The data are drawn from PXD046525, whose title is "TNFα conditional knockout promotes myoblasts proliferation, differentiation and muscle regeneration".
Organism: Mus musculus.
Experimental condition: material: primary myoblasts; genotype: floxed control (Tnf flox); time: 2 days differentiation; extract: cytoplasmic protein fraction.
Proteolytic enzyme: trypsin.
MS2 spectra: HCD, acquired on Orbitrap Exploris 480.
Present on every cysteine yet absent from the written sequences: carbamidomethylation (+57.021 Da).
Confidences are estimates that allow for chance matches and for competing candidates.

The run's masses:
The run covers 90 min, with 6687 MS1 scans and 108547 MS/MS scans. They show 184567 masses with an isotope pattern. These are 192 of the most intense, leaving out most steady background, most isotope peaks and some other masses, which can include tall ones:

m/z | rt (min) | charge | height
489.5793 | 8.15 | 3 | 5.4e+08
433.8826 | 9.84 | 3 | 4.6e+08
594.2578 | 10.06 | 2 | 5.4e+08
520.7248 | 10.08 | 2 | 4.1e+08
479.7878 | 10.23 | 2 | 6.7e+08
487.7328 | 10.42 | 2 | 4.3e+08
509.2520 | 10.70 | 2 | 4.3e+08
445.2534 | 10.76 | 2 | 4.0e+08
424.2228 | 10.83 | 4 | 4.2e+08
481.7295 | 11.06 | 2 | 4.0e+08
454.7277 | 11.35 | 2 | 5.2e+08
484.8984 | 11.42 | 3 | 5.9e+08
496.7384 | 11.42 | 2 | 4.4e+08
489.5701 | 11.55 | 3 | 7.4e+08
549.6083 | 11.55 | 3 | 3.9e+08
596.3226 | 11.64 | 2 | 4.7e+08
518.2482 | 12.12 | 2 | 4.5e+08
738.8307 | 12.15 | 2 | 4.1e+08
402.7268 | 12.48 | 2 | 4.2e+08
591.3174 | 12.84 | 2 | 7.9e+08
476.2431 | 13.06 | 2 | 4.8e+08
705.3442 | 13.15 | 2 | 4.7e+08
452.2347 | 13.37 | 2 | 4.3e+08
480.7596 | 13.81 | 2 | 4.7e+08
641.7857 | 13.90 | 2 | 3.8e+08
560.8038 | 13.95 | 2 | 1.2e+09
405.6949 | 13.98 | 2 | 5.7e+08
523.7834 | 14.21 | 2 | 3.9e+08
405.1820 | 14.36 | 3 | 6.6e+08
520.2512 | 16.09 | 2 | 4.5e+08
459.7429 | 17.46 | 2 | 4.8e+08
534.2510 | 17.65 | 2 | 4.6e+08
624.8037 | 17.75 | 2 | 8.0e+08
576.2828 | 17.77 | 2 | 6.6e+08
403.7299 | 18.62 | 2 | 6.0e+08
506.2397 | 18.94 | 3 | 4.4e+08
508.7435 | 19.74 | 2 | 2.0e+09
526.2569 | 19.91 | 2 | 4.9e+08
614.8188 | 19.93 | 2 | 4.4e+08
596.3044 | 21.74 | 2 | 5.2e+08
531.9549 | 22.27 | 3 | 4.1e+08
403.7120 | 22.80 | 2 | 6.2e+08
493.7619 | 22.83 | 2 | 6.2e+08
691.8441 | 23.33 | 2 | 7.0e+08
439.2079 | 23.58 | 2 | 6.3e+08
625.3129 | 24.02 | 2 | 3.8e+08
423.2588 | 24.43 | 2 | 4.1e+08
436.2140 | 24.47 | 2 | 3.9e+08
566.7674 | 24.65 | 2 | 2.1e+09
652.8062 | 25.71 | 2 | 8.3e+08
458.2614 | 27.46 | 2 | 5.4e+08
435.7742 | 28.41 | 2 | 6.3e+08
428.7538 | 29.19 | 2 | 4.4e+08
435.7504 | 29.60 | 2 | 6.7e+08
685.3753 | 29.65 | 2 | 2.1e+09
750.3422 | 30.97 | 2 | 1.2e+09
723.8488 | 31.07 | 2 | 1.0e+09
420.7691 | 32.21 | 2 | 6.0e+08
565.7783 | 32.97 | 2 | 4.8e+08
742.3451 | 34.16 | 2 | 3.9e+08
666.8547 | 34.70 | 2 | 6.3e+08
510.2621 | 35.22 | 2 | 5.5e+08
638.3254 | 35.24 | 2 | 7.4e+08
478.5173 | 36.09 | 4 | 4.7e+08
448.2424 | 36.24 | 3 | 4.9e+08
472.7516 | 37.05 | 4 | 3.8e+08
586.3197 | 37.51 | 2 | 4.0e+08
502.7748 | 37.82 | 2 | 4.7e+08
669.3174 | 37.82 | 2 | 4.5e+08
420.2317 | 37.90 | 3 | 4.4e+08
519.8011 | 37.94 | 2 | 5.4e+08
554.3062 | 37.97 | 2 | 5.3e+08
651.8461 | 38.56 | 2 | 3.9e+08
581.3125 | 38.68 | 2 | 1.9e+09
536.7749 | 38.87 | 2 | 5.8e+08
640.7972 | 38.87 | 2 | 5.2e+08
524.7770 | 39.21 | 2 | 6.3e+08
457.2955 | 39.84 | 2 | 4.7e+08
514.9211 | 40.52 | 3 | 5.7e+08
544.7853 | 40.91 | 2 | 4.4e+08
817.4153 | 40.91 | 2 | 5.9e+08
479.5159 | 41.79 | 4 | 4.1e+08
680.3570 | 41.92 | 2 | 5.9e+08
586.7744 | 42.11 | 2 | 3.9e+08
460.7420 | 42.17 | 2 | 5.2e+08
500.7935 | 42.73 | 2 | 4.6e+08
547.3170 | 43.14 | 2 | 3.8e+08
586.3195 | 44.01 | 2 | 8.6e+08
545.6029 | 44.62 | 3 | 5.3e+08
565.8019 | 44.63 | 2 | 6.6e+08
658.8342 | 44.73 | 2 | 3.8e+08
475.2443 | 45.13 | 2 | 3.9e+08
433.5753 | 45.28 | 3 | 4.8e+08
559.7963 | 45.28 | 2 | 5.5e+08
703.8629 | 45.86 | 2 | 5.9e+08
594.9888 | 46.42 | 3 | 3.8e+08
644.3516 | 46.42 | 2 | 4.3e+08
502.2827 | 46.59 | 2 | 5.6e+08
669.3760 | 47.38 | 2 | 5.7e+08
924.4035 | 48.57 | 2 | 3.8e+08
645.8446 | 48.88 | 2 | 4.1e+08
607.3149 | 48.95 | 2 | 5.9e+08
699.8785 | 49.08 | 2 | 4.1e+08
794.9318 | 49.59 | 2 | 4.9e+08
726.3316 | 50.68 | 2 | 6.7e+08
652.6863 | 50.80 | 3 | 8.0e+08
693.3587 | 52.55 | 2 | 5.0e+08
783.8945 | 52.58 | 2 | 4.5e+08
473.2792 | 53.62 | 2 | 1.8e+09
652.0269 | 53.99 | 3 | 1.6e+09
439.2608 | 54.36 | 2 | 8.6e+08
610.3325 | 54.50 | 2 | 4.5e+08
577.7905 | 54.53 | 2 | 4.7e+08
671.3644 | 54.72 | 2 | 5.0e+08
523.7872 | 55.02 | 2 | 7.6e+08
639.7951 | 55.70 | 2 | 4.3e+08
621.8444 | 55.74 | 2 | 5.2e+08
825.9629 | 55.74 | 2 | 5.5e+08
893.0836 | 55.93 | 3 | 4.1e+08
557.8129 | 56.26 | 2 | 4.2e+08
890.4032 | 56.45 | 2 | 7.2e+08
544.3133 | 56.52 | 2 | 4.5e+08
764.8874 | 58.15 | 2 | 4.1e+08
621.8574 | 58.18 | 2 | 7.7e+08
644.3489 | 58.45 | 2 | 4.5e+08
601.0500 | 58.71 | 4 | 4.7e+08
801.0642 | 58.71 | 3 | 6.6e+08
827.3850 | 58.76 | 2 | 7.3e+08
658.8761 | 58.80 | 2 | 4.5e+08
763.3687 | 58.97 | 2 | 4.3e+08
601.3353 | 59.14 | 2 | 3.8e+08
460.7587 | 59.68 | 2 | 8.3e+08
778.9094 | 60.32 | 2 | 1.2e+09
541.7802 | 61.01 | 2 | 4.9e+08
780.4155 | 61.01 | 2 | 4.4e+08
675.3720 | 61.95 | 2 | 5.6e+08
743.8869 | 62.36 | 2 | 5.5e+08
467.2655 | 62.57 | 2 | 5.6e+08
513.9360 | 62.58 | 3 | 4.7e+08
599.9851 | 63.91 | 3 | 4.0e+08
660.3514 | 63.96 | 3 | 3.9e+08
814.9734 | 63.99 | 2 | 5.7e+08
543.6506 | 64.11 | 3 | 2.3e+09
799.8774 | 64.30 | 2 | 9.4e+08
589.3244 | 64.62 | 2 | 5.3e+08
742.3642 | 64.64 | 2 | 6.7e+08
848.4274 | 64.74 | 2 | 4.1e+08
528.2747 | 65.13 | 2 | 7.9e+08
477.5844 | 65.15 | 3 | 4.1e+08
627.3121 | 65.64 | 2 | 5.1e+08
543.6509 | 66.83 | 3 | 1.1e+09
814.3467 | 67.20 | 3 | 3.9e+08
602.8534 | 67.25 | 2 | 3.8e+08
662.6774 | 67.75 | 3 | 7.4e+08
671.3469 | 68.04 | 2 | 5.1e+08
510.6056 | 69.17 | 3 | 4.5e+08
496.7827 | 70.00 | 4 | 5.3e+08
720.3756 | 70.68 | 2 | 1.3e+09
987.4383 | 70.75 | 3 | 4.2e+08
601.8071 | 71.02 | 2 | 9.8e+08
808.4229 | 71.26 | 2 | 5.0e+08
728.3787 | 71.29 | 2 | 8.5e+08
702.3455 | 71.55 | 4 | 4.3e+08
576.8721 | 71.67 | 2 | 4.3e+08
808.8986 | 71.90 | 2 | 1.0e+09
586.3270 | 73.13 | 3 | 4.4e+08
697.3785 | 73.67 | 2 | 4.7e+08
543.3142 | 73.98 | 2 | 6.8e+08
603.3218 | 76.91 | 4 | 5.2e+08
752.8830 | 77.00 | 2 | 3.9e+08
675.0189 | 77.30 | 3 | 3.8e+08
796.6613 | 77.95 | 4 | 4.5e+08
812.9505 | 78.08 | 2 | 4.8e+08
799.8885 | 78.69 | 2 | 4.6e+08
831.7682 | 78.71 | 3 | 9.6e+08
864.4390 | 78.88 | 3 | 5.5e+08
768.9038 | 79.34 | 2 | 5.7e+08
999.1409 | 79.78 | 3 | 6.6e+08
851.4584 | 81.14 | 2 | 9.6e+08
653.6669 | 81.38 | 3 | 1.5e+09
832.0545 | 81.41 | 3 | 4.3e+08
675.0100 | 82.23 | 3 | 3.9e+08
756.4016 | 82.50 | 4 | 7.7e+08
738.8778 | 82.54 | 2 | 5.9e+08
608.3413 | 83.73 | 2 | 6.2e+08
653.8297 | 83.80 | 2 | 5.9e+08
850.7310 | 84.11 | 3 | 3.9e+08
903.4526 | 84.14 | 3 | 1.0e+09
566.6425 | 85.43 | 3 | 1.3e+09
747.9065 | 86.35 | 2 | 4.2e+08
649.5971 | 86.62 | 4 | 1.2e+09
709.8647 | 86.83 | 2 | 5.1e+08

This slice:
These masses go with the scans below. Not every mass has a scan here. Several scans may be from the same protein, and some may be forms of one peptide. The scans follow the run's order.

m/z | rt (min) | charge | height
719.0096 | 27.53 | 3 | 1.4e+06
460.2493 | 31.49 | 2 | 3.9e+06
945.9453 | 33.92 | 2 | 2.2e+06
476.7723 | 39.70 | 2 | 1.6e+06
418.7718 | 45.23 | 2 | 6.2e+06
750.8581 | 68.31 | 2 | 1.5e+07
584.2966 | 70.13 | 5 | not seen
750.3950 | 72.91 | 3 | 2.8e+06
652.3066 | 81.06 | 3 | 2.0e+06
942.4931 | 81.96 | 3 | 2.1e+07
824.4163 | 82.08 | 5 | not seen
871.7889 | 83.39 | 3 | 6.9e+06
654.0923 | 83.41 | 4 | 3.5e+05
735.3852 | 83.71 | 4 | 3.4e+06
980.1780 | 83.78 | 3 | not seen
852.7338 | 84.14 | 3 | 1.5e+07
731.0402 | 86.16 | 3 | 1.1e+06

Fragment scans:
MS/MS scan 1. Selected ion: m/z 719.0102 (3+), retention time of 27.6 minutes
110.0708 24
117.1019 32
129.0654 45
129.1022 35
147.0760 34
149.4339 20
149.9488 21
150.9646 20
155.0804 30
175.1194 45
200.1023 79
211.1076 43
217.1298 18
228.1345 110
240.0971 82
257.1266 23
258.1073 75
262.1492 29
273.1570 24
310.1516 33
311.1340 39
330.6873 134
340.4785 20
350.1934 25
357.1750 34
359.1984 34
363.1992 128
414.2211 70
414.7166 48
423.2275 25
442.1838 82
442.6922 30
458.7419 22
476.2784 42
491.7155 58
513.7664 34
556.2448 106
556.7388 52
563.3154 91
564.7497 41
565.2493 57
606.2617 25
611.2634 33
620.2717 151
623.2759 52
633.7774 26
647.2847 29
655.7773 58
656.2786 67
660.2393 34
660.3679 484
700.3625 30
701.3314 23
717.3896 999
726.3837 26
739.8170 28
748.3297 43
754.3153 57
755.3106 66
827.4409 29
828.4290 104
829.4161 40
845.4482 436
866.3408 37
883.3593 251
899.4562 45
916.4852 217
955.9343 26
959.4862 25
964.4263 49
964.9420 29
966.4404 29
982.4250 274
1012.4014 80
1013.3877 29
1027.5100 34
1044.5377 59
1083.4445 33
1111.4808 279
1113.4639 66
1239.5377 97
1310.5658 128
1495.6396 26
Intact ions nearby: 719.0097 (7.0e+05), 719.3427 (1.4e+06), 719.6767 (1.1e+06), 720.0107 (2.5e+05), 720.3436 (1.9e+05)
Peaks accounted for:
mz,ion
175.12,y1+ +R
262.15,y2+ +S
363.20,y3+ +T
476.28,y4+ +L
563.32,y5+ +S
660.37,y6+ +P
330.69,y6++
717.39,y7+ +G
359.20,y7++
845.45,y8+ +Q
423.23,y8++
916.49,y9+ +A
458.74,y9++
1044.54,y10+ +Q
964.43,y17++
228.13,b2+ +VQ
357.18,b3+ +E
623.28,b5+ +EH
754.32,b6+ +M
883.36,b7+ +E
442.18,b7++
982.43,b8+ +V
491.72,b8++
1111.48,b9+ +E
556.24,b9++
1239.54,b10+ +Q
620.27,b10++
1310.57,b11+ +A
655.78,b11++
1495.64,b13+ +QG
748.33,b13++
273.16,y5-H2O++
700.36,y7-NH3+
350.19,y7-H2O++
827.44,y8-H2O+
828.43,y8-NH3+
414.22,y8-H2O++
414.72,y8-NH3++
899.46,y9-NH3+
1027.51,y10-NH3+
513.77,y10-H2O++
955.93,y17-NH3++
211.11,b2-NH3+
606.26,b5-NH3+
866.34,b7-NH3+
611.26,b10-H2O++
647.28,b11-NH3++
739.82,b13-NH3++
155.08,internal GP
200.10,internal QA
240.10,internal QE-H2O
257.13,internal AQG
258.11,internal QE
110.07,imm. H
656.28,b11++ isotope
Ranking:
- VQEEHMEVEQAQGPSLTSR - 99%
Protein: HSPB1-associated protein 1 (Hspbap1, Q8BK58)

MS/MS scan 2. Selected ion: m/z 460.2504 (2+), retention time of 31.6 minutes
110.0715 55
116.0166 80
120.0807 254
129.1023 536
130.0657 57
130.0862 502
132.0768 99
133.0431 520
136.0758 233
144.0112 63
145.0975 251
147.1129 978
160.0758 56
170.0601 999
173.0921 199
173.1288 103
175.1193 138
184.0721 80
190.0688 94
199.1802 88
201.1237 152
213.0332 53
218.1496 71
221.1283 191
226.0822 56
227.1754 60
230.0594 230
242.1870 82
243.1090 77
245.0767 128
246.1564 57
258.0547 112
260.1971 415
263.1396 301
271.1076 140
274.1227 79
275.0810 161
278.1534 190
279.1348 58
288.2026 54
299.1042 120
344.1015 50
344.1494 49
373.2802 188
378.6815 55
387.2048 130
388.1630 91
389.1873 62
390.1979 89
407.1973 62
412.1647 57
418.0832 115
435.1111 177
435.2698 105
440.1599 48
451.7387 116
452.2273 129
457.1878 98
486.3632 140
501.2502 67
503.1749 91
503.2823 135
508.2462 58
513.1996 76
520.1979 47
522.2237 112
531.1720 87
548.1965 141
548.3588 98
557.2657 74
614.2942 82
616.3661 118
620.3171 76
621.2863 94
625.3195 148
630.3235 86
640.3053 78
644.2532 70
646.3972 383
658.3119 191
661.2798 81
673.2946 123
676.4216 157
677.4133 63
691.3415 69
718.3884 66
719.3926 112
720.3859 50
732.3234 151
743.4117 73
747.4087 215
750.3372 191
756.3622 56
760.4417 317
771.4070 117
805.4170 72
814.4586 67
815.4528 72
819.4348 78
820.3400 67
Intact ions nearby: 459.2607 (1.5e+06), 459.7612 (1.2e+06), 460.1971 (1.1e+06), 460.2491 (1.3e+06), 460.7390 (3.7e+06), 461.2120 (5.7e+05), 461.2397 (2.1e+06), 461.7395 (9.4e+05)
Peaks accounted for:
mz,ion
147.11,y1+ +K
218.15,y2+ +A
390.20,y4+ +GD
503.28,y5+ +L
616.37,y6+ +L
747.41,y7+ +M
173.09,b2+ +TA
129.10,y1-H2O+
130.09,y1-NH3+
201.12,y2-NH3+
145.10,a2+
451.74,precursor-NH3++
Ranking:
- TAMLLGDAK - 99%
Protein: NAD(P) transhydrogenase, mitochondrial (Nnt, Q61941)

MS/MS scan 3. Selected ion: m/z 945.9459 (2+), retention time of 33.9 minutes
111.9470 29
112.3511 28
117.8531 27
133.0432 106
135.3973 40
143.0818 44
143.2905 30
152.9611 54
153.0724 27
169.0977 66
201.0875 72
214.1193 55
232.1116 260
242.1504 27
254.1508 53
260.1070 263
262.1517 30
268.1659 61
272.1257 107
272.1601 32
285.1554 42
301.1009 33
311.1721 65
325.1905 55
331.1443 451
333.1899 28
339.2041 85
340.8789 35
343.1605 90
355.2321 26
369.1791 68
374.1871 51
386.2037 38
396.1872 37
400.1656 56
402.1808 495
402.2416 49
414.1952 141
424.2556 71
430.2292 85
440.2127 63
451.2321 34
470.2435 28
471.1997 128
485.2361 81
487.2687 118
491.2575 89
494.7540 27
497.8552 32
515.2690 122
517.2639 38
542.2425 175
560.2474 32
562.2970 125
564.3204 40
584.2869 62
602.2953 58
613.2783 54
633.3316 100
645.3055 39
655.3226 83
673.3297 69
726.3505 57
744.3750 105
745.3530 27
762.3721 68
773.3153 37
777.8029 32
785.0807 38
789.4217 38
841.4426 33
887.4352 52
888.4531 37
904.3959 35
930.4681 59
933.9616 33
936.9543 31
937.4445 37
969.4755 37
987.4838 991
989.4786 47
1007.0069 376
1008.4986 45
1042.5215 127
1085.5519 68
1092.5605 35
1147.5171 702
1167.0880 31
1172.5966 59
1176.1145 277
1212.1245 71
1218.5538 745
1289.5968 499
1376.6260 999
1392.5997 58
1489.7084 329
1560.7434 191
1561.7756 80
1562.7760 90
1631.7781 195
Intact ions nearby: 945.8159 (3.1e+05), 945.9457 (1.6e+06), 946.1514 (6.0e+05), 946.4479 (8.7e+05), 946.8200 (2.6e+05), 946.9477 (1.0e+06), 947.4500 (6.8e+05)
Peaks accounted for:
mz,ion
262.15,y2+ +SR
333.19,y3+ +A
491.26,y5+ +GT
562.30,y6+ +A
633.33,y7+ +A
762.37,y8+ +E
987.48,y10+ +PQ
1147.52,y11+ +C
1218.55,y12+ +A
1289.60,y13+ +A
645.31,y13++
1376.63,y14+ +S
1489.71,y15+ +L
745.35,y15++
1560.74,y16+ +A
1631.78,y17+ +A
260.11,b2+ +CV
331.14,b3+ +A
402.18,b4+ +A
515.27,b5+ +L
602.30,b6+ +S
673.33,b7+ +A
744.38,b8+ +A
904.40,b9+ +C
969.48,y10-H2O+
485.24,y10-H2O++
584.29,b6-H2O+
655.32,b7-H2O+
726.35,b8-H2O+
133.04,a1+
232.11,a2+
374.19,a4+
487.27,a5+
937.44,precursor-NH3++
143.08,internal AA
201.09,internal EA
242.15,internal VAA
254.15,internal ALS-H2O
272.13,internal EAA
272.16,internal ALS
355.23,internal VAAL
400.17,internal AACP
Ranking:
- CVAALSAACPQEAAGTASR - 99%
Protein: Cullin-associated NEDD8-dissociated protein 2 (Cand2, Q6ZQ73)

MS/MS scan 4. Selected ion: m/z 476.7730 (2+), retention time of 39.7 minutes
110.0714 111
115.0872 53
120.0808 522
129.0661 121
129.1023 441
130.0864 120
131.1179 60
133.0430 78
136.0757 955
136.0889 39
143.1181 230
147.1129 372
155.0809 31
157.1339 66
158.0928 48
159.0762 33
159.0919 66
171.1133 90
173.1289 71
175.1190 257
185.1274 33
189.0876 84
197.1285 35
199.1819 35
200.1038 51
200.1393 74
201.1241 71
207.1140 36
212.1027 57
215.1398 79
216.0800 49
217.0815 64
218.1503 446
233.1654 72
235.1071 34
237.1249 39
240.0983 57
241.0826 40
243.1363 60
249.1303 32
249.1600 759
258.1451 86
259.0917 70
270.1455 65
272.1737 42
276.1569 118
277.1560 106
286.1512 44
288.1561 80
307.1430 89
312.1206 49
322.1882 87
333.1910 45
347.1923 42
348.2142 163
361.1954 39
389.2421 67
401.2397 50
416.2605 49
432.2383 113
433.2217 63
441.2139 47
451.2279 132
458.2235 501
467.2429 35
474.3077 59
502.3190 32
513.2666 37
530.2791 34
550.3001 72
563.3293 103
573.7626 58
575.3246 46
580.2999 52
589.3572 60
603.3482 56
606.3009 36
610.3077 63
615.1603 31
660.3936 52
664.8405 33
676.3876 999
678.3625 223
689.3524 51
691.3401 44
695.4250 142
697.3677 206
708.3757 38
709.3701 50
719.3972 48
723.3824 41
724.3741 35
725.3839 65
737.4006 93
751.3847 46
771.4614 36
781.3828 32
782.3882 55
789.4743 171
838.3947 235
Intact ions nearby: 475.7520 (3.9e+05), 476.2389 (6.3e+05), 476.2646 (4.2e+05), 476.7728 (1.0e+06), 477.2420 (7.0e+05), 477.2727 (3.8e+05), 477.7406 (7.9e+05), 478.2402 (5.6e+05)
Peaks accounted for:
mz,ion
147.11,y1+ +K
276.16,y2+ +E
389.24,y3+ +L
502.32,y4+ +L
589.36,y5+ +S
676.39,y6+ +S
789.47,y7+ +I
277.16,b2+ +YI
129.10,y1-H2O+
130.09,y1-NH3+
258.15,y2-H2O+
771.46,y7-H2O+
249.16,a2+
270.15,internal ISS-H2O
288.16,internal ISS
401.24,internal ISSL
136.08,imm. Y
Ranking:
- YISSLLEK - 99%
Protein: Cullin-associated NEDD8-dissociated protein 2 (Cand2, Q6ZQ73)

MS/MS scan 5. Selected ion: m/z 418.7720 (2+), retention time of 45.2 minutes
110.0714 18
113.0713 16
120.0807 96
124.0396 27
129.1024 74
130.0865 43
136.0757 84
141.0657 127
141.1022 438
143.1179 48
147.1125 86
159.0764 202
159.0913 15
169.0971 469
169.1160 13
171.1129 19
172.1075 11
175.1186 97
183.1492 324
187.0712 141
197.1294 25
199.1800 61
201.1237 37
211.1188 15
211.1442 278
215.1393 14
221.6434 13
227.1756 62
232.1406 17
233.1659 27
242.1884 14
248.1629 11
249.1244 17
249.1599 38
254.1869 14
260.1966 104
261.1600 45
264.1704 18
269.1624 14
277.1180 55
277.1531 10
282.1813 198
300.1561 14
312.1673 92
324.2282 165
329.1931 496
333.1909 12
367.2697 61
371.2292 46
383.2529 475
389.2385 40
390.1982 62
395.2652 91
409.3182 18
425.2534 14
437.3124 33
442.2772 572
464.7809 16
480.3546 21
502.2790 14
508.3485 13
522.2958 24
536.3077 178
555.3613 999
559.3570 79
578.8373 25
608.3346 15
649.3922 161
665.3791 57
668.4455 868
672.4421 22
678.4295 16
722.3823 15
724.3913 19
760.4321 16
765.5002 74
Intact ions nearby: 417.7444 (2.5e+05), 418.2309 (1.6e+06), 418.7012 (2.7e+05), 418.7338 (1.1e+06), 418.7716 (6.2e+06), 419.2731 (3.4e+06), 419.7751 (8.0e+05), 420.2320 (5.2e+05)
Peaks accounted for:
mz,ion
175.12,y1+ +R
232.14,y2+ +G
329.19,y3+ +P
442.28,y4+ +L
221.64,y4++
555.36,y5+ +L
668.45,y6+ +L
765.50,y7+ +P
383.25,y7++
169.10,b2+ +AP
282.18,b3+ +L
395.27,b4+ +L
508.35,b5+ +L
312.17,y3-NH3+
425.25,y4-NH3+
264.17,b3-H2O+
141.10,a2+
254.19,a3+
367.27,a4+
480.35,a5+
183.15,internal PL-CO
199.18,internal LL-CO
211.14,internal PL
227.18,internal LL
324.23,internal PLL
437.31,internal PLLL
Ranking:
- APLLLPGR - 99%
Protein: NAD(P) transhydrogenase, mitochondrial (Nnt, Q61941)

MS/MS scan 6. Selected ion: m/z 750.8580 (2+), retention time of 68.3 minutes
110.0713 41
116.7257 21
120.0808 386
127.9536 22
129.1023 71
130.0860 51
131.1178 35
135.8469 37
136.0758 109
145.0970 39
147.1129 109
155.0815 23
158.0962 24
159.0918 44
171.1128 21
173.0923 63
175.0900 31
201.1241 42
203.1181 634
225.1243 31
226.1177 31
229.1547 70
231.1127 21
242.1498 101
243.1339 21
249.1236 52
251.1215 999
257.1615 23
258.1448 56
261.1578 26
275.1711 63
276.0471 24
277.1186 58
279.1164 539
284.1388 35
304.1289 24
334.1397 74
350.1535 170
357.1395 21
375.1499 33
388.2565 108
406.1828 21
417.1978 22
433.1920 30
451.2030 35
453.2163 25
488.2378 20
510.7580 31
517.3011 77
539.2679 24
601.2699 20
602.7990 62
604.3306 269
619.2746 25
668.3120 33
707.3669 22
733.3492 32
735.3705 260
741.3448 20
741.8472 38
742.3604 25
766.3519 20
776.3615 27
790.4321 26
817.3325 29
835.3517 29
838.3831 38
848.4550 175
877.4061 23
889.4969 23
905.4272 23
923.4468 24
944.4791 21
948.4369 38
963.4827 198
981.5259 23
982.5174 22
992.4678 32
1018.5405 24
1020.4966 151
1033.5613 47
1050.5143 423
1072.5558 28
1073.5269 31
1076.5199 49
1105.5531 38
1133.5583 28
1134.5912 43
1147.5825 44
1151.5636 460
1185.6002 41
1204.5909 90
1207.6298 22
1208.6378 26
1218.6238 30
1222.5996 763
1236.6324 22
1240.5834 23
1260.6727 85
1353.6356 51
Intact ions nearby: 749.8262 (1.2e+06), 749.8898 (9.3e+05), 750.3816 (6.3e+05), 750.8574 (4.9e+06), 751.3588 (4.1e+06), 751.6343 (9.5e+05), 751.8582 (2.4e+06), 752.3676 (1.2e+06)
Peaks accounted for:
mz,ion
147.11,y1+ +K
275.17,y2+ +Q
388.26,y3+ +L
517.30,y4+ +E
604.33,y5+ +S
735.37,y6+ +M
848.46,y7+ +L
963.48,y8+ +D
1050.51,y9+ +S
1151.56,y10+ +T
1222.60,y11+ +A
1353.64,y12+ +M
279.12,b2+ +FM
350.15,b3+ +A
451.20,b4+ +T
766.35,b7+ +SDL
129.10,y1-H2O+
130.09,y1-NH3+
257.16,y2-H2O+
258.14,y2-NH3+
1133.56,y10-H2O+
1204.59,y11-H2O+
602.80,y11-H2O++
668.31,y12-H2O++
433.19,b4-H2O+
251.12,a2+
741.85,precursor-H2O++
145.10,internal AT-CO
155.08,internal AT-H2O
173.09,internal AT
225.12,internal EL-H2O
243.13,internal EL
375.15,internal ATSD
417.20,internal TSDL
120.08,imm. F
Ranking:
- FMATSDLMSELQK - 99%
Protein: Cullin-associated NEDD8-dissociated protein 2 (Cand2, Q6ZQ73)
Looks chimeric with: LQLEEVNITDLSK, charge 2, m/z 751.41; its peaks: b2+ 242.15, y7+ 790.43, y8+ 889.50, y9+ 1018.54, y10+ 1147.58, y11+ 1260.67

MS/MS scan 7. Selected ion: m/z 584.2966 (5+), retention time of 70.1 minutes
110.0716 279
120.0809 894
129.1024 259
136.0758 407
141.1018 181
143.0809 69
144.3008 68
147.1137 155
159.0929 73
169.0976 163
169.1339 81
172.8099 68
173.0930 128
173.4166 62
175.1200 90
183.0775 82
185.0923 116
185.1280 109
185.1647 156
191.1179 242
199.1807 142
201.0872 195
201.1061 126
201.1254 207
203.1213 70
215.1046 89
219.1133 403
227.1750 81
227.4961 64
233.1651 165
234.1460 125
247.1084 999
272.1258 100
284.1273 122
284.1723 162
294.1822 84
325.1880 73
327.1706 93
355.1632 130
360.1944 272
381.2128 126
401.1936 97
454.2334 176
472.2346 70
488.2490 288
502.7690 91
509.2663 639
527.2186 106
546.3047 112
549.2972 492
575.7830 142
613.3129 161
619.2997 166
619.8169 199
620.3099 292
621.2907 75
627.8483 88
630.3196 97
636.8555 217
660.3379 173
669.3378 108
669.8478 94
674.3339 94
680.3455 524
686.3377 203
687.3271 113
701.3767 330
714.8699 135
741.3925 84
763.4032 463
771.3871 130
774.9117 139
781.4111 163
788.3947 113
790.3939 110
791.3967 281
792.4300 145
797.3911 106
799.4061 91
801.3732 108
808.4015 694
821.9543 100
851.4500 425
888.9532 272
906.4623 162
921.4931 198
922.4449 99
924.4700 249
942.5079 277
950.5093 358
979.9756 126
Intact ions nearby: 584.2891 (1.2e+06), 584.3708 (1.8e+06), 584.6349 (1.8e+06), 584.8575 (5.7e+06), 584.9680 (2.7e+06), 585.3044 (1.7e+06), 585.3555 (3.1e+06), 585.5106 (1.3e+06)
Peaks accounted for:
mz,ion
147.11,y1+ +K
284.17,y2+ +H
546.30,y4+ +YV
942.51,y8+
636.86,y11++ +TTK
701.38,y12++ +E
774.91,y13++ +F
888.95,y16++ +GGN
924.47,y17++ +A
472.23,b5+
686.34,b7+ +VD
129.10,y1-H2O+
627.85,y11-H2O++
355.16,b4-H2O+
454.23,b5-H2O+
781.41,b8-H2O+
979.98,b20-NH3++
272.13,internal AAE
284.13,internal PGE
110.07,imm. H
120.08,imm. F
136.08,imm. Y
Ranking:
- EGSVVVDLAAEAGGNFETTKPGELYVHK - 90%
Protein: NAD(P) transhydrogenase, mitochondrial (Nnt, Q61941)

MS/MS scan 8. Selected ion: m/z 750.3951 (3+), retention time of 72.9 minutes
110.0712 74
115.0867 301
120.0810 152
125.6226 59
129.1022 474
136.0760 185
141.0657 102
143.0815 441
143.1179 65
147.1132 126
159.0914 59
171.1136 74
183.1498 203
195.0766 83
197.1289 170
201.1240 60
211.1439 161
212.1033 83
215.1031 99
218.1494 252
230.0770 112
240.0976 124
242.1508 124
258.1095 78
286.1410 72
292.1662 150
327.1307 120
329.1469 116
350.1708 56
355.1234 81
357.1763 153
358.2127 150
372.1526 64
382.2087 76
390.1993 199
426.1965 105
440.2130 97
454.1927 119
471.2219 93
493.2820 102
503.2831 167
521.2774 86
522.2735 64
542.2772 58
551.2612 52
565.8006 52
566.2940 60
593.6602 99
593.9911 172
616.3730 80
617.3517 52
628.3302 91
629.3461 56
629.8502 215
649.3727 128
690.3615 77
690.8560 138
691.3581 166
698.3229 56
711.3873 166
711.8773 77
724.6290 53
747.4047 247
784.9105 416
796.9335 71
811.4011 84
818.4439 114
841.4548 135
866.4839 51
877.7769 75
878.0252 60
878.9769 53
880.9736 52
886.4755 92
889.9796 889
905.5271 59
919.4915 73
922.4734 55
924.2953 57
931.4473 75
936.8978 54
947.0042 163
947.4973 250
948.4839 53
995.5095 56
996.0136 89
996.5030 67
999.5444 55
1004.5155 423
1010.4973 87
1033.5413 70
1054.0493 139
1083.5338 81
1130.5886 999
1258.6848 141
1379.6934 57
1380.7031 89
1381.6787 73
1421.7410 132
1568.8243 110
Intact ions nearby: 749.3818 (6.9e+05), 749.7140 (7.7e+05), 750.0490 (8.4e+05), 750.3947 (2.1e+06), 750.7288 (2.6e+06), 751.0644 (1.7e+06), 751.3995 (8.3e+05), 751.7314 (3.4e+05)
Relative to scan 2, this peptide measures about 1329.68 Da heavier. Recurring here: scan 2's y1+, y2+, y4+, y5+, y6+ and y7+.
Peaks accounted for:
mz,ion
147.11,y1+ +K
218.15,y2+ +A
390.20,y4+ +GD
503.28,y5+ +L
616.37,y6+ +L
747.40,y7+ +M
818.44,y8+ +A
919.49,y9+ +T
1033.54,y10+ +N
1130.59,y11+ +P
565.80,y11++
1258.68,y12+ +K
629.85,y12++
1421.74,y13+ +Y
711.39,y13++
1568.82,y14+ +F
784.91,y14++
841.45,y15++ +I
889.98,y16++ +P
947.00,y17++ +N
1004.52,y18++ +D
1054.05,y19++ +V
143.08,b2+ +AA
242.15,b3+ +V
357.18,b4+ +D
471.22,b5+ +N
129.10,y1-H2O+
201.12,y2-NH3+
880.97,y16-H2O++
995.51,y18-H2O++
996.01,y18-NH3++
454.19,b5-NH3+
811.40,b8-NH3+
115.09,a2+
143.12,internal AV-CO
171.11,internal AV
183.15,internal PI-CO
211.14,internal PI
212.10,internal NP
215.10,internal VD
230.08,internal DN
286.14,internal AVD
292.17,internal YK
327.13,internal DNP
329.15,internal VDN
358.21,internal PIF
426.20,internal VDNP
440.21,internal DNPI
521.28,internal PIFY
649.37,internal PIFYK
120.08,imm. F
136.08,imm. Y
947.50,y17++ isotope
Ranking:
- AAVDNPIFYKPNTAMLLGDAK - 99%
Protein: NAD(P) transhydrogenase, mitochondrial (Nnt, Q61941)

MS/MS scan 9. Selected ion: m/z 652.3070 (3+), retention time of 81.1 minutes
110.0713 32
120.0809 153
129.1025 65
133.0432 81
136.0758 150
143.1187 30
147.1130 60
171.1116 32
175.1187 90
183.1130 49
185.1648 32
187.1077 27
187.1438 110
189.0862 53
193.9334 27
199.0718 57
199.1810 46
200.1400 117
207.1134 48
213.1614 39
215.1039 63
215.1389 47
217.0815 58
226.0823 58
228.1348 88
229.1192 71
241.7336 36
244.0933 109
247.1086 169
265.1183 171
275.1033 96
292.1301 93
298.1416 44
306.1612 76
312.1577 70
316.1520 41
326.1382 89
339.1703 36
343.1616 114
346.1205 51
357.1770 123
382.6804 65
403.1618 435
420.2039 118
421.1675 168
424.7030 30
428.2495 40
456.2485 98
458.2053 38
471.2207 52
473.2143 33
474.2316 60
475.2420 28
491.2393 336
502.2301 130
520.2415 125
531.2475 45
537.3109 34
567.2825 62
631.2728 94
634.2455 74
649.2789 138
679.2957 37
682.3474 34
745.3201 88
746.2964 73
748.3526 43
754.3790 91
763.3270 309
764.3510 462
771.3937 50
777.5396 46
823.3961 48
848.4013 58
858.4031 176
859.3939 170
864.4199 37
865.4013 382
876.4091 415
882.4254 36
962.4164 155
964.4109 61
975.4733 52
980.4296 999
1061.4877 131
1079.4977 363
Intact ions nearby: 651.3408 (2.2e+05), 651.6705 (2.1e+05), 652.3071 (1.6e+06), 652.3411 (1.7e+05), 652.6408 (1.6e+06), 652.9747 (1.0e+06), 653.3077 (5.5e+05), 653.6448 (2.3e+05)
Peaks accounted for:
mz,ion
175.12,y1+ +R
306.16,y2+ +M
420.20,y3+ +N
491.24,y4+ +A
326.14,y5++ +C
764.35,y6+ +L
382.68,y6++
865.40,y7+ +T
980.43,y8+ +D
1079.50,y9+ +V
421.17,b3+ +EYQ
520.24,b4+ +V
649.28,b5+ +E
763.33,b6+ +N
876.41,b7+ +I
975.47,b8+ +V
634.25,y5-NH3+
962.42,y8-H2O+
1061.49,y9-H2O+
531.25,y9-H2O++
823.40,y14-NH3++
275.10,b2-H2O+
403.16,b3-H2O+
502.23,b4-H2O+
631.27,b5-H2O+
745.32,b6-H2O+
746.30,b6-NH3+
858.40,b7-H2O+
859.39,b7-NH3+
265.12,a2+
185.16,internal IV-CO
187.11,internal VD-CO
187.14,internal TL-CO
189.09,internal DT-CO
199.07,internal DT-H2O
200.14,internal QV-CO
213.16,internal IV
215.10,internal VD
215.14,internal TL
217.08,internal DT
226.08,internal EN-H2O
228.13,internal QV
229.12,internal VE
244.09,internal EN
292.13,internal YQ
298.14,internal VDT-H2O
316.15,internal VDT
343.16,internal VEN
346.12,internal CAN
357.18,internal QVE
456.25,internal VENI
471.22,internal QVEN
133.04,imm. C(cam)
136.08,imm. Y
Ranking:
- EYQVENIVDTLCANMR - 99%
Protein: Cullin-associated NEDD8-dissociated protein 2 (Cand2, Q6ZQ73)

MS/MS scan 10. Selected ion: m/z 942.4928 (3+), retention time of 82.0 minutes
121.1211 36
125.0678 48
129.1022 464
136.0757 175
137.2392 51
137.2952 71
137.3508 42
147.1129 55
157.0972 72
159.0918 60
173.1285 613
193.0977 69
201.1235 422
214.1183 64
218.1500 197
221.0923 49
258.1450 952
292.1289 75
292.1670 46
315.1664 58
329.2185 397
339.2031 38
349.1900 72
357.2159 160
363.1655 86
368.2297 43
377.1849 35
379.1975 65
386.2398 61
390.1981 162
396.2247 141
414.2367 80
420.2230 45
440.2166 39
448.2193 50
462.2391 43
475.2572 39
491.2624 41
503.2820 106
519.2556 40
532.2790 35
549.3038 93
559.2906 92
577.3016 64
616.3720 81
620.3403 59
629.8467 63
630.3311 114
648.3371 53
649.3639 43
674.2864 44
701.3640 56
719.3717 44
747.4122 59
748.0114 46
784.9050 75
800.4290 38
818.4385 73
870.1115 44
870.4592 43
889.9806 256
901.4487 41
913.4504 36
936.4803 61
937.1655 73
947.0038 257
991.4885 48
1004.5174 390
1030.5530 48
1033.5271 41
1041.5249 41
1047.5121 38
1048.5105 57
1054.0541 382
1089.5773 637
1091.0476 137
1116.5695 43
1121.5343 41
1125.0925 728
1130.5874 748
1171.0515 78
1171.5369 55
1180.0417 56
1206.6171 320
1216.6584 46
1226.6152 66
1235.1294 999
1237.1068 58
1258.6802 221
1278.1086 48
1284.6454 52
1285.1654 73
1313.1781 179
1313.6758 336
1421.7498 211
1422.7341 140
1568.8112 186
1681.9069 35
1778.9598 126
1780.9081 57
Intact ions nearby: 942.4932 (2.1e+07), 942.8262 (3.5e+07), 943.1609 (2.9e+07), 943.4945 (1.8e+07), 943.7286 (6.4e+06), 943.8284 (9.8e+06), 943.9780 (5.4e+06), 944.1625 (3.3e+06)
Relative to scan 8, this peptide measures about 576.29 Da heavier. Recurring here: scan 8's y12+, y12++, y13+, y14+, y14++, y16++, y17++ and y19++. Shifted by that mass: scan 8's b2+ to 719.37 (b8+ here), b3+ to 818.44 (b9+ here), b5+ to 1047.51 (b11+ here).
Peaks accounted for:
mz,ion
147.11,y1+ +K
218.15,y2+ +A
390.20,y4+ +GD
503.28,y5+ +L
616.37,y6+ +L
747.41,y7+ +M
1033.53,y10+ +NTA
1130.59,y11+ +P
1258.68,y12+ +K
629.85,y12++
1421.75,y13+ +Y
1568.81,y14+ +F
784.91,y14++
1681.91,y15+ +I
1778.96,y16+ +P
889.98,y16++
947.00,y17++ +N
1054.05,y19++ +VD
1089.58,y20++ +A
1125.09,y21++ +A
1206.62,y22++ +Y
1235.13,y23++ +G
1284.65,y24++ +V
1313.18,y25++ +G
201.12,b2+ +SL
258.15,b3+ +G
357.22,b4+ +V
414.24,b5+ +G
577.30,b6+ +Y
648.34,b7+ +A
719.37,b8+ +A
818.44,b9+ +V
1047.51,b11+ +DN
1004.52,b19++
129.10,y1-H2O+
315.17,y3-H2O+
1116.57,y21-NH3++
1226.62,y23-NH3++
339.20,b4-H2O+
396.22,b5-H2O+
559.29,b6-H2O+
630.33,b7-H2O+
701.36,b8-H2O+
800.43,b9-H2O+
173.13,a2+
329.22,a4+
386.24,a5+
549.30,a6+
620.34,a7+
936.48,precursor-H2O+++
157.10,internal GV
193.10,internal GY-CO
214.12,internal GVG
221.09,internal GY
292.13,internal GYA
292.17,internal YK
363.17,internal GYAA
377.18,internal GVGY
440.22,internal DNPI
136.08,imm. Y
1313.68,y25++ isotope
Ranking:
- SLGVGYAAVDNPIFYKPNTAMLLGDAK - 99%
Protein: NAD(P) transhydrogenase, mitochondrial (Nnt, Q61941)

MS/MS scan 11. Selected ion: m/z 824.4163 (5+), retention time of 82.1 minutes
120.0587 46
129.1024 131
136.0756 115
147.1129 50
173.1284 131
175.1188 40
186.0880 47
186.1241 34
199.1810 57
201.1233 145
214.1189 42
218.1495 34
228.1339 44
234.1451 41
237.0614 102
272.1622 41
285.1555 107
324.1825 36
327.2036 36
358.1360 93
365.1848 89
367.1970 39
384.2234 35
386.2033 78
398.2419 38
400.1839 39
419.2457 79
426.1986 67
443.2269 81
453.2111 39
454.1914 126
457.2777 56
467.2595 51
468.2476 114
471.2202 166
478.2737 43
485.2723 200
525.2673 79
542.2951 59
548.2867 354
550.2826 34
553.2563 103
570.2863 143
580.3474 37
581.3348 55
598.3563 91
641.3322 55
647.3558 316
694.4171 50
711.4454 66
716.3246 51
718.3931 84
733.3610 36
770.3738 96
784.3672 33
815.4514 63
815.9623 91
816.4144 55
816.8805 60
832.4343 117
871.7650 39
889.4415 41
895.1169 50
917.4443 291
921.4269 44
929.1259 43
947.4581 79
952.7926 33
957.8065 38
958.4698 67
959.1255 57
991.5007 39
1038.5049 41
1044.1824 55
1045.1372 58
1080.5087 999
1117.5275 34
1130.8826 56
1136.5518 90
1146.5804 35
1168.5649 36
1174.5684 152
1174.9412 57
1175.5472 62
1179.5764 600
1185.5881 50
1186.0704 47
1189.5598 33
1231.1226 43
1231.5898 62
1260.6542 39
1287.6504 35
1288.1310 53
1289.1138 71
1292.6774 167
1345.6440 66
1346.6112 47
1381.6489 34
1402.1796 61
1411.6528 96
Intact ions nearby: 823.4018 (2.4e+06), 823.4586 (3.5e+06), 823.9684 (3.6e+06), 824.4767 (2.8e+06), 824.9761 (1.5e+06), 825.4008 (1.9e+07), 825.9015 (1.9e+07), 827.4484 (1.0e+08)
Peaks accounted for:
mz,ion
175.12,y1+ +R
419.25,y3+ +MI
548.29,y4+ +E
647.36,y5+ +V
324.18,y5++
718.39,y6+ +A
832.43,y7+ +N
947.46,y8+ +D
1174.57,y10+ +NL
1287.65,y11+ +I
1185.59,y21++
895.12,y25+++
957.81,y27+++ +ST
991.50,y28+++ +T
1044.18,y30+++ +GT
1117.53,y32+++ +GY
1136.55,y33+++ +G
201.12,b2+ +SL
272.16,b3+ +A
386.20,b4+ +N
485.27,b5+ +V
598.36,b6+ +I
711.45,b7+ +L
467.26,b5-H2O+
468.25,b5-NH3+
580.35,b6-H2O+
581.33,b6-NH3+
694.42,b7-NH3+
173.13,a2+
457.28,a5+
186.09,internal AGG
228.13,internal LGG
285.16,internal ANV
327.20,internal NVI
398.24,internal LANV
400.18,internal DNAV
136.08,imm. Y
Ranking:
- SLANVILGGYGTTSTAGGKPMEISGTHTEINLDNAVEMIR - 99%
Protein: NAD(P) transhydrogenase, mitochondrial (Nnt, Q61941)

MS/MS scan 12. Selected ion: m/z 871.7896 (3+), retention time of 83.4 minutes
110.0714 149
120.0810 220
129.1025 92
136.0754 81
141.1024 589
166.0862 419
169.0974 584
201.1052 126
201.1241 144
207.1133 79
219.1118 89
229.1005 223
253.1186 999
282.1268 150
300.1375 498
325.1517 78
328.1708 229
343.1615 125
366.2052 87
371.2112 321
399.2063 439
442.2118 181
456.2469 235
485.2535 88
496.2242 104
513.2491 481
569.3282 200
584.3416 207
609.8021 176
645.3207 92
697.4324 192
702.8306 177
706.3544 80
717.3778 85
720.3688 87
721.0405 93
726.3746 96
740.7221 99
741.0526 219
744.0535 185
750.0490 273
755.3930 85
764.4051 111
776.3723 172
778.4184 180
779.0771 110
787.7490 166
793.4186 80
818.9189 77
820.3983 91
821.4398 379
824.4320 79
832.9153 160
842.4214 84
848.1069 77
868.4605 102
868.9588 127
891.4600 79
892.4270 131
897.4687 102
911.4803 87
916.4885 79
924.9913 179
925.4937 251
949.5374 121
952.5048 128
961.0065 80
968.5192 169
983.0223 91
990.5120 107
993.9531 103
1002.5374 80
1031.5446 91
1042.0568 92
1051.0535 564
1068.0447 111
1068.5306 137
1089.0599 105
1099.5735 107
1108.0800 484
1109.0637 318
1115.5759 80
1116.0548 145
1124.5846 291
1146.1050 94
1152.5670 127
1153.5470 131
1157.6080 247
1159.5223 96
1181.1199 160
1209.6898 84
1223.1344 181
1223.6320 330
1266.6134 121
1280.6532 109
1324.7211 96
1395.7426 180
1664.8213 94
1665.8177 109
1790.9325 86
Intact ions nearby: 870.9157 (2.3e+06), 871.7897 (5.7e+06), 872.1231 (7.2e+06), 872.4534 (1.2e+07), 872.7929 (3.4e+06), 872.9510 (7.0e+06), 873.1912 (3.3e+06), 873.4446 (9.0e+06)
Peaks accounted for:
mz,ion
166.09,y1+ +F
253.12,y2+ +S
366.21,y3+ +I
821.44,y8+
949.54,y9+ +K
1209.69,y11+ +FL
1324.72,y12+ +D
1395.74,y13+ +A
1002.54,y19++
1051.05,y20++ +P
1108.08,y21++ +N
1157.61,y22++ +V
1223.13,y23++ +M
848.11,y24+++ +P
169.10,b2+ +AP
300.14,b3+ +M
399.21,b4+ +V
513.25,b5+ +N
824.43,b8+ +PTL
952.50,b10+ +GA
609.80,b12++ +HE
645.32,b13++ +A
702.83,b14++ +D
776.37,b15++ +F
1664.82,b16+ +L
832.92,b16++
1068.04,b21++
1124.58,b22++ +L
1181.12,b23++ +I
1042.06,y20-H2O++
1099.57,y21-NH3++
282.13,b3-H2O+
496.22,b5-NH3+
1115.58,b22-H2O++
1116.05,b22-NH3++
141.10,a2+
371.21,a4+
485.25,a5+
201.11,internal PM-CO
201.12,internal IS
229.10,internal PM
328.17,internal PMV
343.16,internal PSGT
442.21,internal PMVN
456.25,internal PSGTL
569.33,internal PSGTLI
110.07,imm. H
120.08,imm. F
1223.63,y23++ isotope
1665.82,b16+ isotope
Ranking:
- APMVNPTLGAHEADFLKPSGTLISF - 99%
Protein: NAD(P) transhydrogenase, mitochondrial (Nnt, Q61941)

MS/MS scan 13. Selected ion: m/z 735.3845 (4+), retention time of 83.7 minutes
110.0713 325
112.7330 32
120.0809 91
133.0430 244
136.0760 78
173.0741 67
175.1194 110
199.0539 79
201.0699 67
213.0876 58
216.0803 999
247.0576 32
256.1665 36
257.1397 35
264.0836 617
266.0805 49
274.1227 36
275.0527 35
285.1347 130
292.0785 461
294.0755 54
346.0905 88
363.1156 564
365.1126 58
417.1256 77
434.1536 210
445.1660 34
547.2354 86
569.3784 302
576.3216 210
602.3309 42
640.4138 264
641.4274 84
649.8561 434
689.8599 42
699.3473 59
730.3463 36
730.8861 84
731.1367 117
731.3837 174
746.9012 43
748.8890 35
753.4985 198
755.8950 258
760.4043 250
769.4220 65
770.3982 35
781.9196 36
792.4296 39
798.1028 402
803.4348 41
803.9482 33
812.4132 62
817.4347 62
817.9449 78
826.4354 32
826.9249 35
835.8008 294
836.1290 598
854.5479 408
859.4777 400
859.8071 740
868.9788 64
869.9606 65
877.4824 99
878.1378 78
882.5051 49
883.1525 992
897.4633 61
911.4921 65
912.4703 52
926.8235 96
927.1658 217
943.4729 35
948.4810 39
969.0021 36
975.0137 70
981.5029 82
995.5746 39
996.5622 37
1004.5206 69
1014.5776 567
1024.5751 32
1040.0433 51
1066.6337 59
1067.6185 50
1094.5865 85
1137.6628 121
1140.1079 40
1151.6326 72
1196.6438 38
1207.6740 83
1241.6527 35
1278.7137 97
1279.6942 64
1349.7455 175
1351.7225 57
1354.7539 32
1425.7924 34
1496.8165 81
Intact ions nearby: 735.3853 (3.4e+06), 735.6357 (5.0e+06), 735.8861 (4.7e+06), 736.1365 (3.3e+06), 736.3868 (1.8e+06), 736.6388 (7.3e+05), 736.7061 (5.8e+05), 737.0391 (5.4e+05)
Peaks accounted for:
mz,ion
175.12,y1+ +R
569.38,y5+
640.41,y6+ +A
753.50,y7+ +L
854.55,y8+ +T
1014.58,y9+ +C
1151.63,y10+ +H
576.32,y10++
649.86,y11++ +F
755.90,y13++ +PD
868.98,y15++ +LL
975.01,y17++ +PD
1140.11,y20++ +SSR
760.40,y20+++
1196.64,y21++ +I
798.10,y21+++
835.80,y22+++ +L
859.48,y23+++ +A
883.15,y24+++ +A
926.82,y25+++ +M
292.08,b2+ +CM
363.12,b3+ +A
434.15,b4+ +A
547.24,b5+ +L
996.56,y9-H2O+
803.43,y14-H2O++
1279.69,y23-H2O++
133.04,a1+
264.08,a2+
730.89,precursor-H2O++++
213.09,internal PD
256.17,internal AAL
257.14,internal FH-CO
274.12,internal MAA
285.13,internal FH
445.17,internal FHC
110.07,imm. H
120.08,imm. F
731.14,precursor-H2O++++ isotope
731.38,precursor-H2O++++ 2nd isotope
836.13,y22+++ isotope
859.81,y23+++ isotope
927.17,y25+++ isotope
Ranking:
- CMAALISSRPDLLPDFHCTLAPALIR - 99%
Protein: Cullin-associated NEDD8-dissociated protein 2 (Cand2, Q6ZQ73)

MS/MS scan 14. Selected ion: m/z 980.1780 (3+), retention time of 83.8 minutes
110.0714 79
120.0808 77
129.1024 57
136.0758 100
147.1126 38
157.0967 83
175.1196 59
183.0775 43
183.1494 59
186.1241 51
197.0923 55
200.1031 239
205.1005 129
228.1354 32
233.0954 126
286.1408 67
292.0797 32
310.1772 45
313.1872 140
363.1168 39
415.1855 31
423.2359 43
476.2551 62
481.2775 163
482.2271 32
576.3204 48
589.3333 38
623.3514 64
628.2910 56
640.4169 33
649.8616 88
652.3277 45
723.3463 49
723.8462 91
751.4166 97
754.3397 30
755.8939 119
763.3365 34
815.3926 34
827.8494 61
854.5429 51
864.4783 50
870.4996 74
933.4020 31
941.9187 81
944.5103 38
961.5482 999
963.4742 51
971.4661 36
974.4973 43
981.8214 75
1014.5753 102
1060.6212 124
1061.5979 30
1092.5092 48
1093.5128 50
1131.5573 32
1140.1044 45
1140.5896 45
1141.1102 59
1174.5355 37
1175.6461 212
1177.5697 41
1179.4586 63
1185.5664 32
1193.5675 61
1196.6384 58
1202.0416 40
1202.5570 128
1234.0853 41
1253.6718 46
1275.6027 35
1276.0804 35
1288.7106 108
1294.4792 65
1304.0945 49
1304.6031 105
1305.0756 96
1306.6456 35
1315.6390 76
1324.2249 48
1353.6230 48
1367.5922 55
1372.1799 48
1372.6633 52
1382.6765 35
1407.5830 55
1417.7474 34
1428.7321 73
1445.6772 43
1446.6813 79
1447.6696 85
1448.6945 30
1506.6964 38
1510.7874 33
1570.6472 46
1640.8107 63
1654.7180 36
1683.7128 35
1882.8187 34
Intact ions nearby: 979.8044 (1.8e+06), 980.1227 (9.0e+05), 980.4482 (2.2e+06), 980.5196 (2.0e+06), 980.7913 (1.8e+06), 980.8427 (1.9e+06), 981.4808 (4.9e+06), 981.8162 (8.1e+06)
The same neutral mass as scan 13, in a different charge state and at about the same time. Recurring here: that scan's y6+, y8+, y9+, y10++, y11++, y13++, y20++ and y21++.
Peaks accounted for:
mz,ion
175.12,y1+ +R
640.42,y6+
854.54,y8+ +TL
1014.58,y9+ +C
576.32,y10++ +H
649.86,y11++ +F
1510.79,y13+ +PD
755.89,y13++
1140.10,y20++
1196.64,y21++ +I
1288.71,y23++ +AL
1324.22,y24++ +A
292.08,b2+ +CM
363.12,b3+ +A
1202.56,b11+
1315.64,b12+ +L
1428.73,b13+ +L
1640.81,b15+ +PD
1093.51,b19++
1185.57,b21++ +LA
1234.09,b22++ +P
1382.68,b25++ +ALI
974.50,precursor-NH3+++
110.07,imm. H
120.08,imm. F
Ranking:
- CMAALISSRPDLLPDFHCTLAPALIR - 99%
Protein: Cullin-associated NEDD8-dissociated protein 2 (Cand2, Q6ZQ73)

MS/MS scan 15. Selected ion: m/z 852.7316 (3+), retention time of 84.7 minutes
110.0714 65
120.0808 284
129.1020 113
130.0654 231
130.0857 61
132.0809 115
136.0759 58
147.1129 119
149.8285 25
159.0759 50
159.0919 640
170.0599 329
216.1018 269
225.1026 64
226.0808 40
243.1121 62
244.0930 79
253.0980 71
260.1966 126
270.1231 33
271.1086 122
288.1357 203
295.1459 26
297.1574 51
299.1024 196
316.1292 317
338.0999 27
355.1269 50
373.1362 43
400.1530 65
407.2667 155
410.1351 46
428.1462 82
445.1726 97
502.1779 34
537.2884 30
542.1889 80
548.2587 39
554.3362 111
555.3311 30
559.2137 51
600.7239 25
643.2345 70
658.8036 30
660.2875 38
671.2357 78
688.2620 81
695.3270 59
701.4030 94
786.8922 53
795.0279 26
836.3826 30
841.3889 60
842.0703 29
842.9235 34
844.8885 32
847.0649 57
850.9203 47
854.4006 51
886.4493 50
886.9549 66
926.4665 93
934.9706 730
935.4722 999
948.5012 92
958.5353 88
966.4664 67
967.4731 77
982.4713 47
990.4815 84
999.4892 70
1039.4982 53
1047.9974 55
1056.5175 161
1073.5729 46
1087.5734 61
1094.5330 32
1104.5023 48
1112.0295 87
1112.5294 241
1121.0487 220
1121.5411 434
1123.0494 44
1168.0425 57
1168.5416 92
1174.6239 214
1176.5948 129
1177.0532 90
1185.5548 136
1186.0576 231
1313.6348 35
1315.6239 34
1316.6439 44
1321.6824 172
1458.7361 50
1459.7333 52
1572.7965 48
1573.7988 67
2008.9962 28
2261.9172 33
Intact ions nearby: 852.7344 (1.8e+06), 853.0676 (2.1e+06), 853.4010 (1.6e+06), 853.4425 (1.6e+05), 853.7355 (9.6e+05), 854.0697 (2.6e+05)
Peaks accounted for:
mz,ion
147.11,y1+ +K
260.20,y2+ +L
407.27,y3+ +F
554.34,y4+ +F
701.40,y5+ +F
958.54,y8+ +GSL
1087.57,y9+ +E
1174.62,y10+ +S
1321.68,y11+ +F
1458.74,y12+ +H
1572.80,y13+ +N
786.89,y13++
850.92,y14++ +Q
886.45,y15++ +A
934.97,y16++ +P
999.49,y17++ +E
1056.52,y18++ +N
1121.05,y19++ +E
1185.55,y20++ +E
316.13,b2+ +WE
445.17,b3+ +E
559.21,b4+ +N
688.26,b5+ +E
129.10,y1-H2O+
130.09,y1-NH3+
926.47,y16-NH3++
990.48,y17-H2O++
1048.00,y18-NH3++
1112.03,y19-H2O++
1112.53,y19-NH3++
1177.05,y20-NH3++
542.19,b4-NH3+
671.24,b5-NH3+
288.14,a2+
847.06,precursor-NH3+++
226.08,internal EN-H2O
244.09,internal EN
295.15,internal FF
297.16,internal PAQ
355.13,internal EEN-H2O
373.14,internal EEN
502.18,internal EENE
548.26,internal PAQNH
695.33,internal PAQNHF
110.07,imm. H
120.08,imm. F
159.09,imm. W
886.95,y15++ isotope
935.47,y16++ isotope
1121.54,y19++ isotope
1186.06,y20++ isotope
1459.73,y12+ isotope
1573.80,y13+ isotope
Ranking:
- WEENEPAQNHFSEGSLFFFLK - 99%
Protein: Armadillo repeat-containing X-linked protein 3 (Armcx3, Q8BHS6)

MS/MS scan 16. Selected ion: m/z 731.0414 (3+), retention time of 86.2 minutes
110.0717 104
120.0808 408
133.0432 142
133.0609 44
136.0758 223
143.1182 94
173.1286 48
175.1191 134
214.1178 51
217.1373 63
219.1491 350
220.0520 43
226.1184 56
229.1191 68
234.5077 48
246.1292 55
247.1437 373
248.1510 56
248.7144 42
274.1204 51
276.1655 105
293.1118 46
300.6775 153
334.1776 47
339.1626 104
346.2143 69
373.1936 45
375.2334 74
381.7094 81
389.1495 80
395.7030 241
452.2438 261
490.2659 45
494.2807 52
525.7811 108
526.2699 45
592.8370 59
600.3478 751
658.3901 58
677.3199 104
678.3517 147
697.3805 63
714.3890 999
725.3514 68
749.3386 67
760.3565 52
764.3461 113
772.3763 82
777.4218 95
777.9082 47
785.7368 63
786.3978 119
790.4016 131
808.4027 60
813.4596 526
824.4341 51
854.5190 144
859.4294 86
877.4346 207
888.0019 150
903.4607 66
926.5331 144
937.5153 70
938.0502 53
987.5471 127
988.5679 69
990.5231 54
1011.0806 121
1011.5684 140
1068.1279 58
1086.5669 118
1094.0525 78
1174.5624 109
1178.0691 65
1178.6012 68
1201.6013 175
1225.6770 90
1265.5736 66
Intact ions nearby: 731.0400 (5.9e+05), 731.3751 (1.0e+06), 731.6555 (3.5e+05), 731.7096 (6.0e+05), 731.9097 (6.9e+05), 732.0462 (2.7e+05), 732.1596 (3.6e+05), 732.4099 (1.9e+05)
Peaks accounted for:
mz,ion
175.12,y1+ +R
276.17,y2+ +T
375.23,y3+ +V
600.35,y5+ +PQ
300.68,y5++
714.39,y6+ +N
813.46,y7+ +V
926.53,y8+ +L
1086.57,y9+ +C
1201.60,y10+ +D
247.14,b2+ +VF
346.21,b3+ +V
764.35,b7+
877.43,b8+ +L
990.52,b9+ +L
1265.57,b11+ +DC
859.43,b8-H2O+
219.15,a2+
214.12,internal VN
226.12,internal PQ
229.12,internal DL
246.13,internal CL-CO
274.12,internal CL
334.18,internal FVS
373.19,internal CLV
389.15,internal LDC
120.08,imm. F
133.04,imm. C(cam)
Ranking:
- VFVSTDDLLDCLVNPQVTR - 99%
Protein: HSPB1-associated protein 1 (Hspbap1, Q8BK58)

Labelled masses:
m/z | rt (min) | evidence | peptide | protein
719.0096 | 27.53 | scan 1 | VQEEHMEVEQAQGPSLTSR | Hspbap1
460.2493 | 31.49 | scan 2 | TAMLLGDAK | Nnt
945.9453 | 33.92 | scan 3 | CVAALSAACPQEAAGTASR | Cand2
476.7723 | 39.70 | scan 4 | YISSLLEK | Cand2
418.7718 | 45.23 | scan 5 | APLLLPGR | Nnt
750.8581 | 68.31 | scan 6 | FMATSDLMSELQK | Cand2
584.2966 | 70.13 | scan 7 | EGSVVVDLAAEAGGNFETTKPGELYVHK | Nnt
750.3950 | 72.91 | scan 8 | AAVDNPIFYKPNTAMLLGDAK | Nnt
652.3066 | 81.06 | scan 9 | EYQVENIVDTLCANMR | Cand2
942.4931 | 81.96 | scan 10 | SLGVGYAAVDNPIFYKPNTAMLLGDAK | Nnt
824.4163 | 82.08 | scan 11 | SLANVILGGYGTTSTAGGKPMEISGTHTEINLDNAVEMIR | Nnt
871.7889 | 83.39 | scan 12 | APMVNPTLGAHEADFLKPSGTLISF | Nnt
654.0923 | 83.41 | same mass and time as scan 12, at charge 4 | APMVNPTLGAHEADFLKPSGTLISF | Nnt
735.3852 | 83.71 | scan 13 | CMAALISSRPDLLPDFHCTLAPALIR | Cand2
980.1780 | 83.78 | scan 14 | CMAALISSRPDLLPDFHCTLAPALIR | Cand2
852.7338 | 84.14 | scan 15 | WEENEPAQNHFSEGSLFFFLK | Armcx3
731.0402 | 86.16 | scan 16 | VFVSTDDLLDCLVNPQVTR | Hspbap1

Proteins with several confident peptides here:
- Scans 1 and 16: 2 peptides of HSPB1-associated protein 1 (Hspbap1, Q8BK58). These scans cover residues 356-374 and 450-468 of its 483 residues.
- Scans 2, 5, 7, 8, 10, 11 and 12: 7 peptides of NAD(P) transhydrogenase, mitochondrial (Nnt, Q61941). These scans cover residues 130-154, 339-366, 770-777, 883-922 and 1044-1070 of its 1086 residues.
- Scans 3, 4, 6, 9, 13 and 14: 5 peptides of Cullin-associated NEDD8-dissociated protein 2 (Cand2, Q6ZQ73). These scans cover residues 7-14, 24-36, 81-96, 357-382 and 806-824 of its 1235 residues.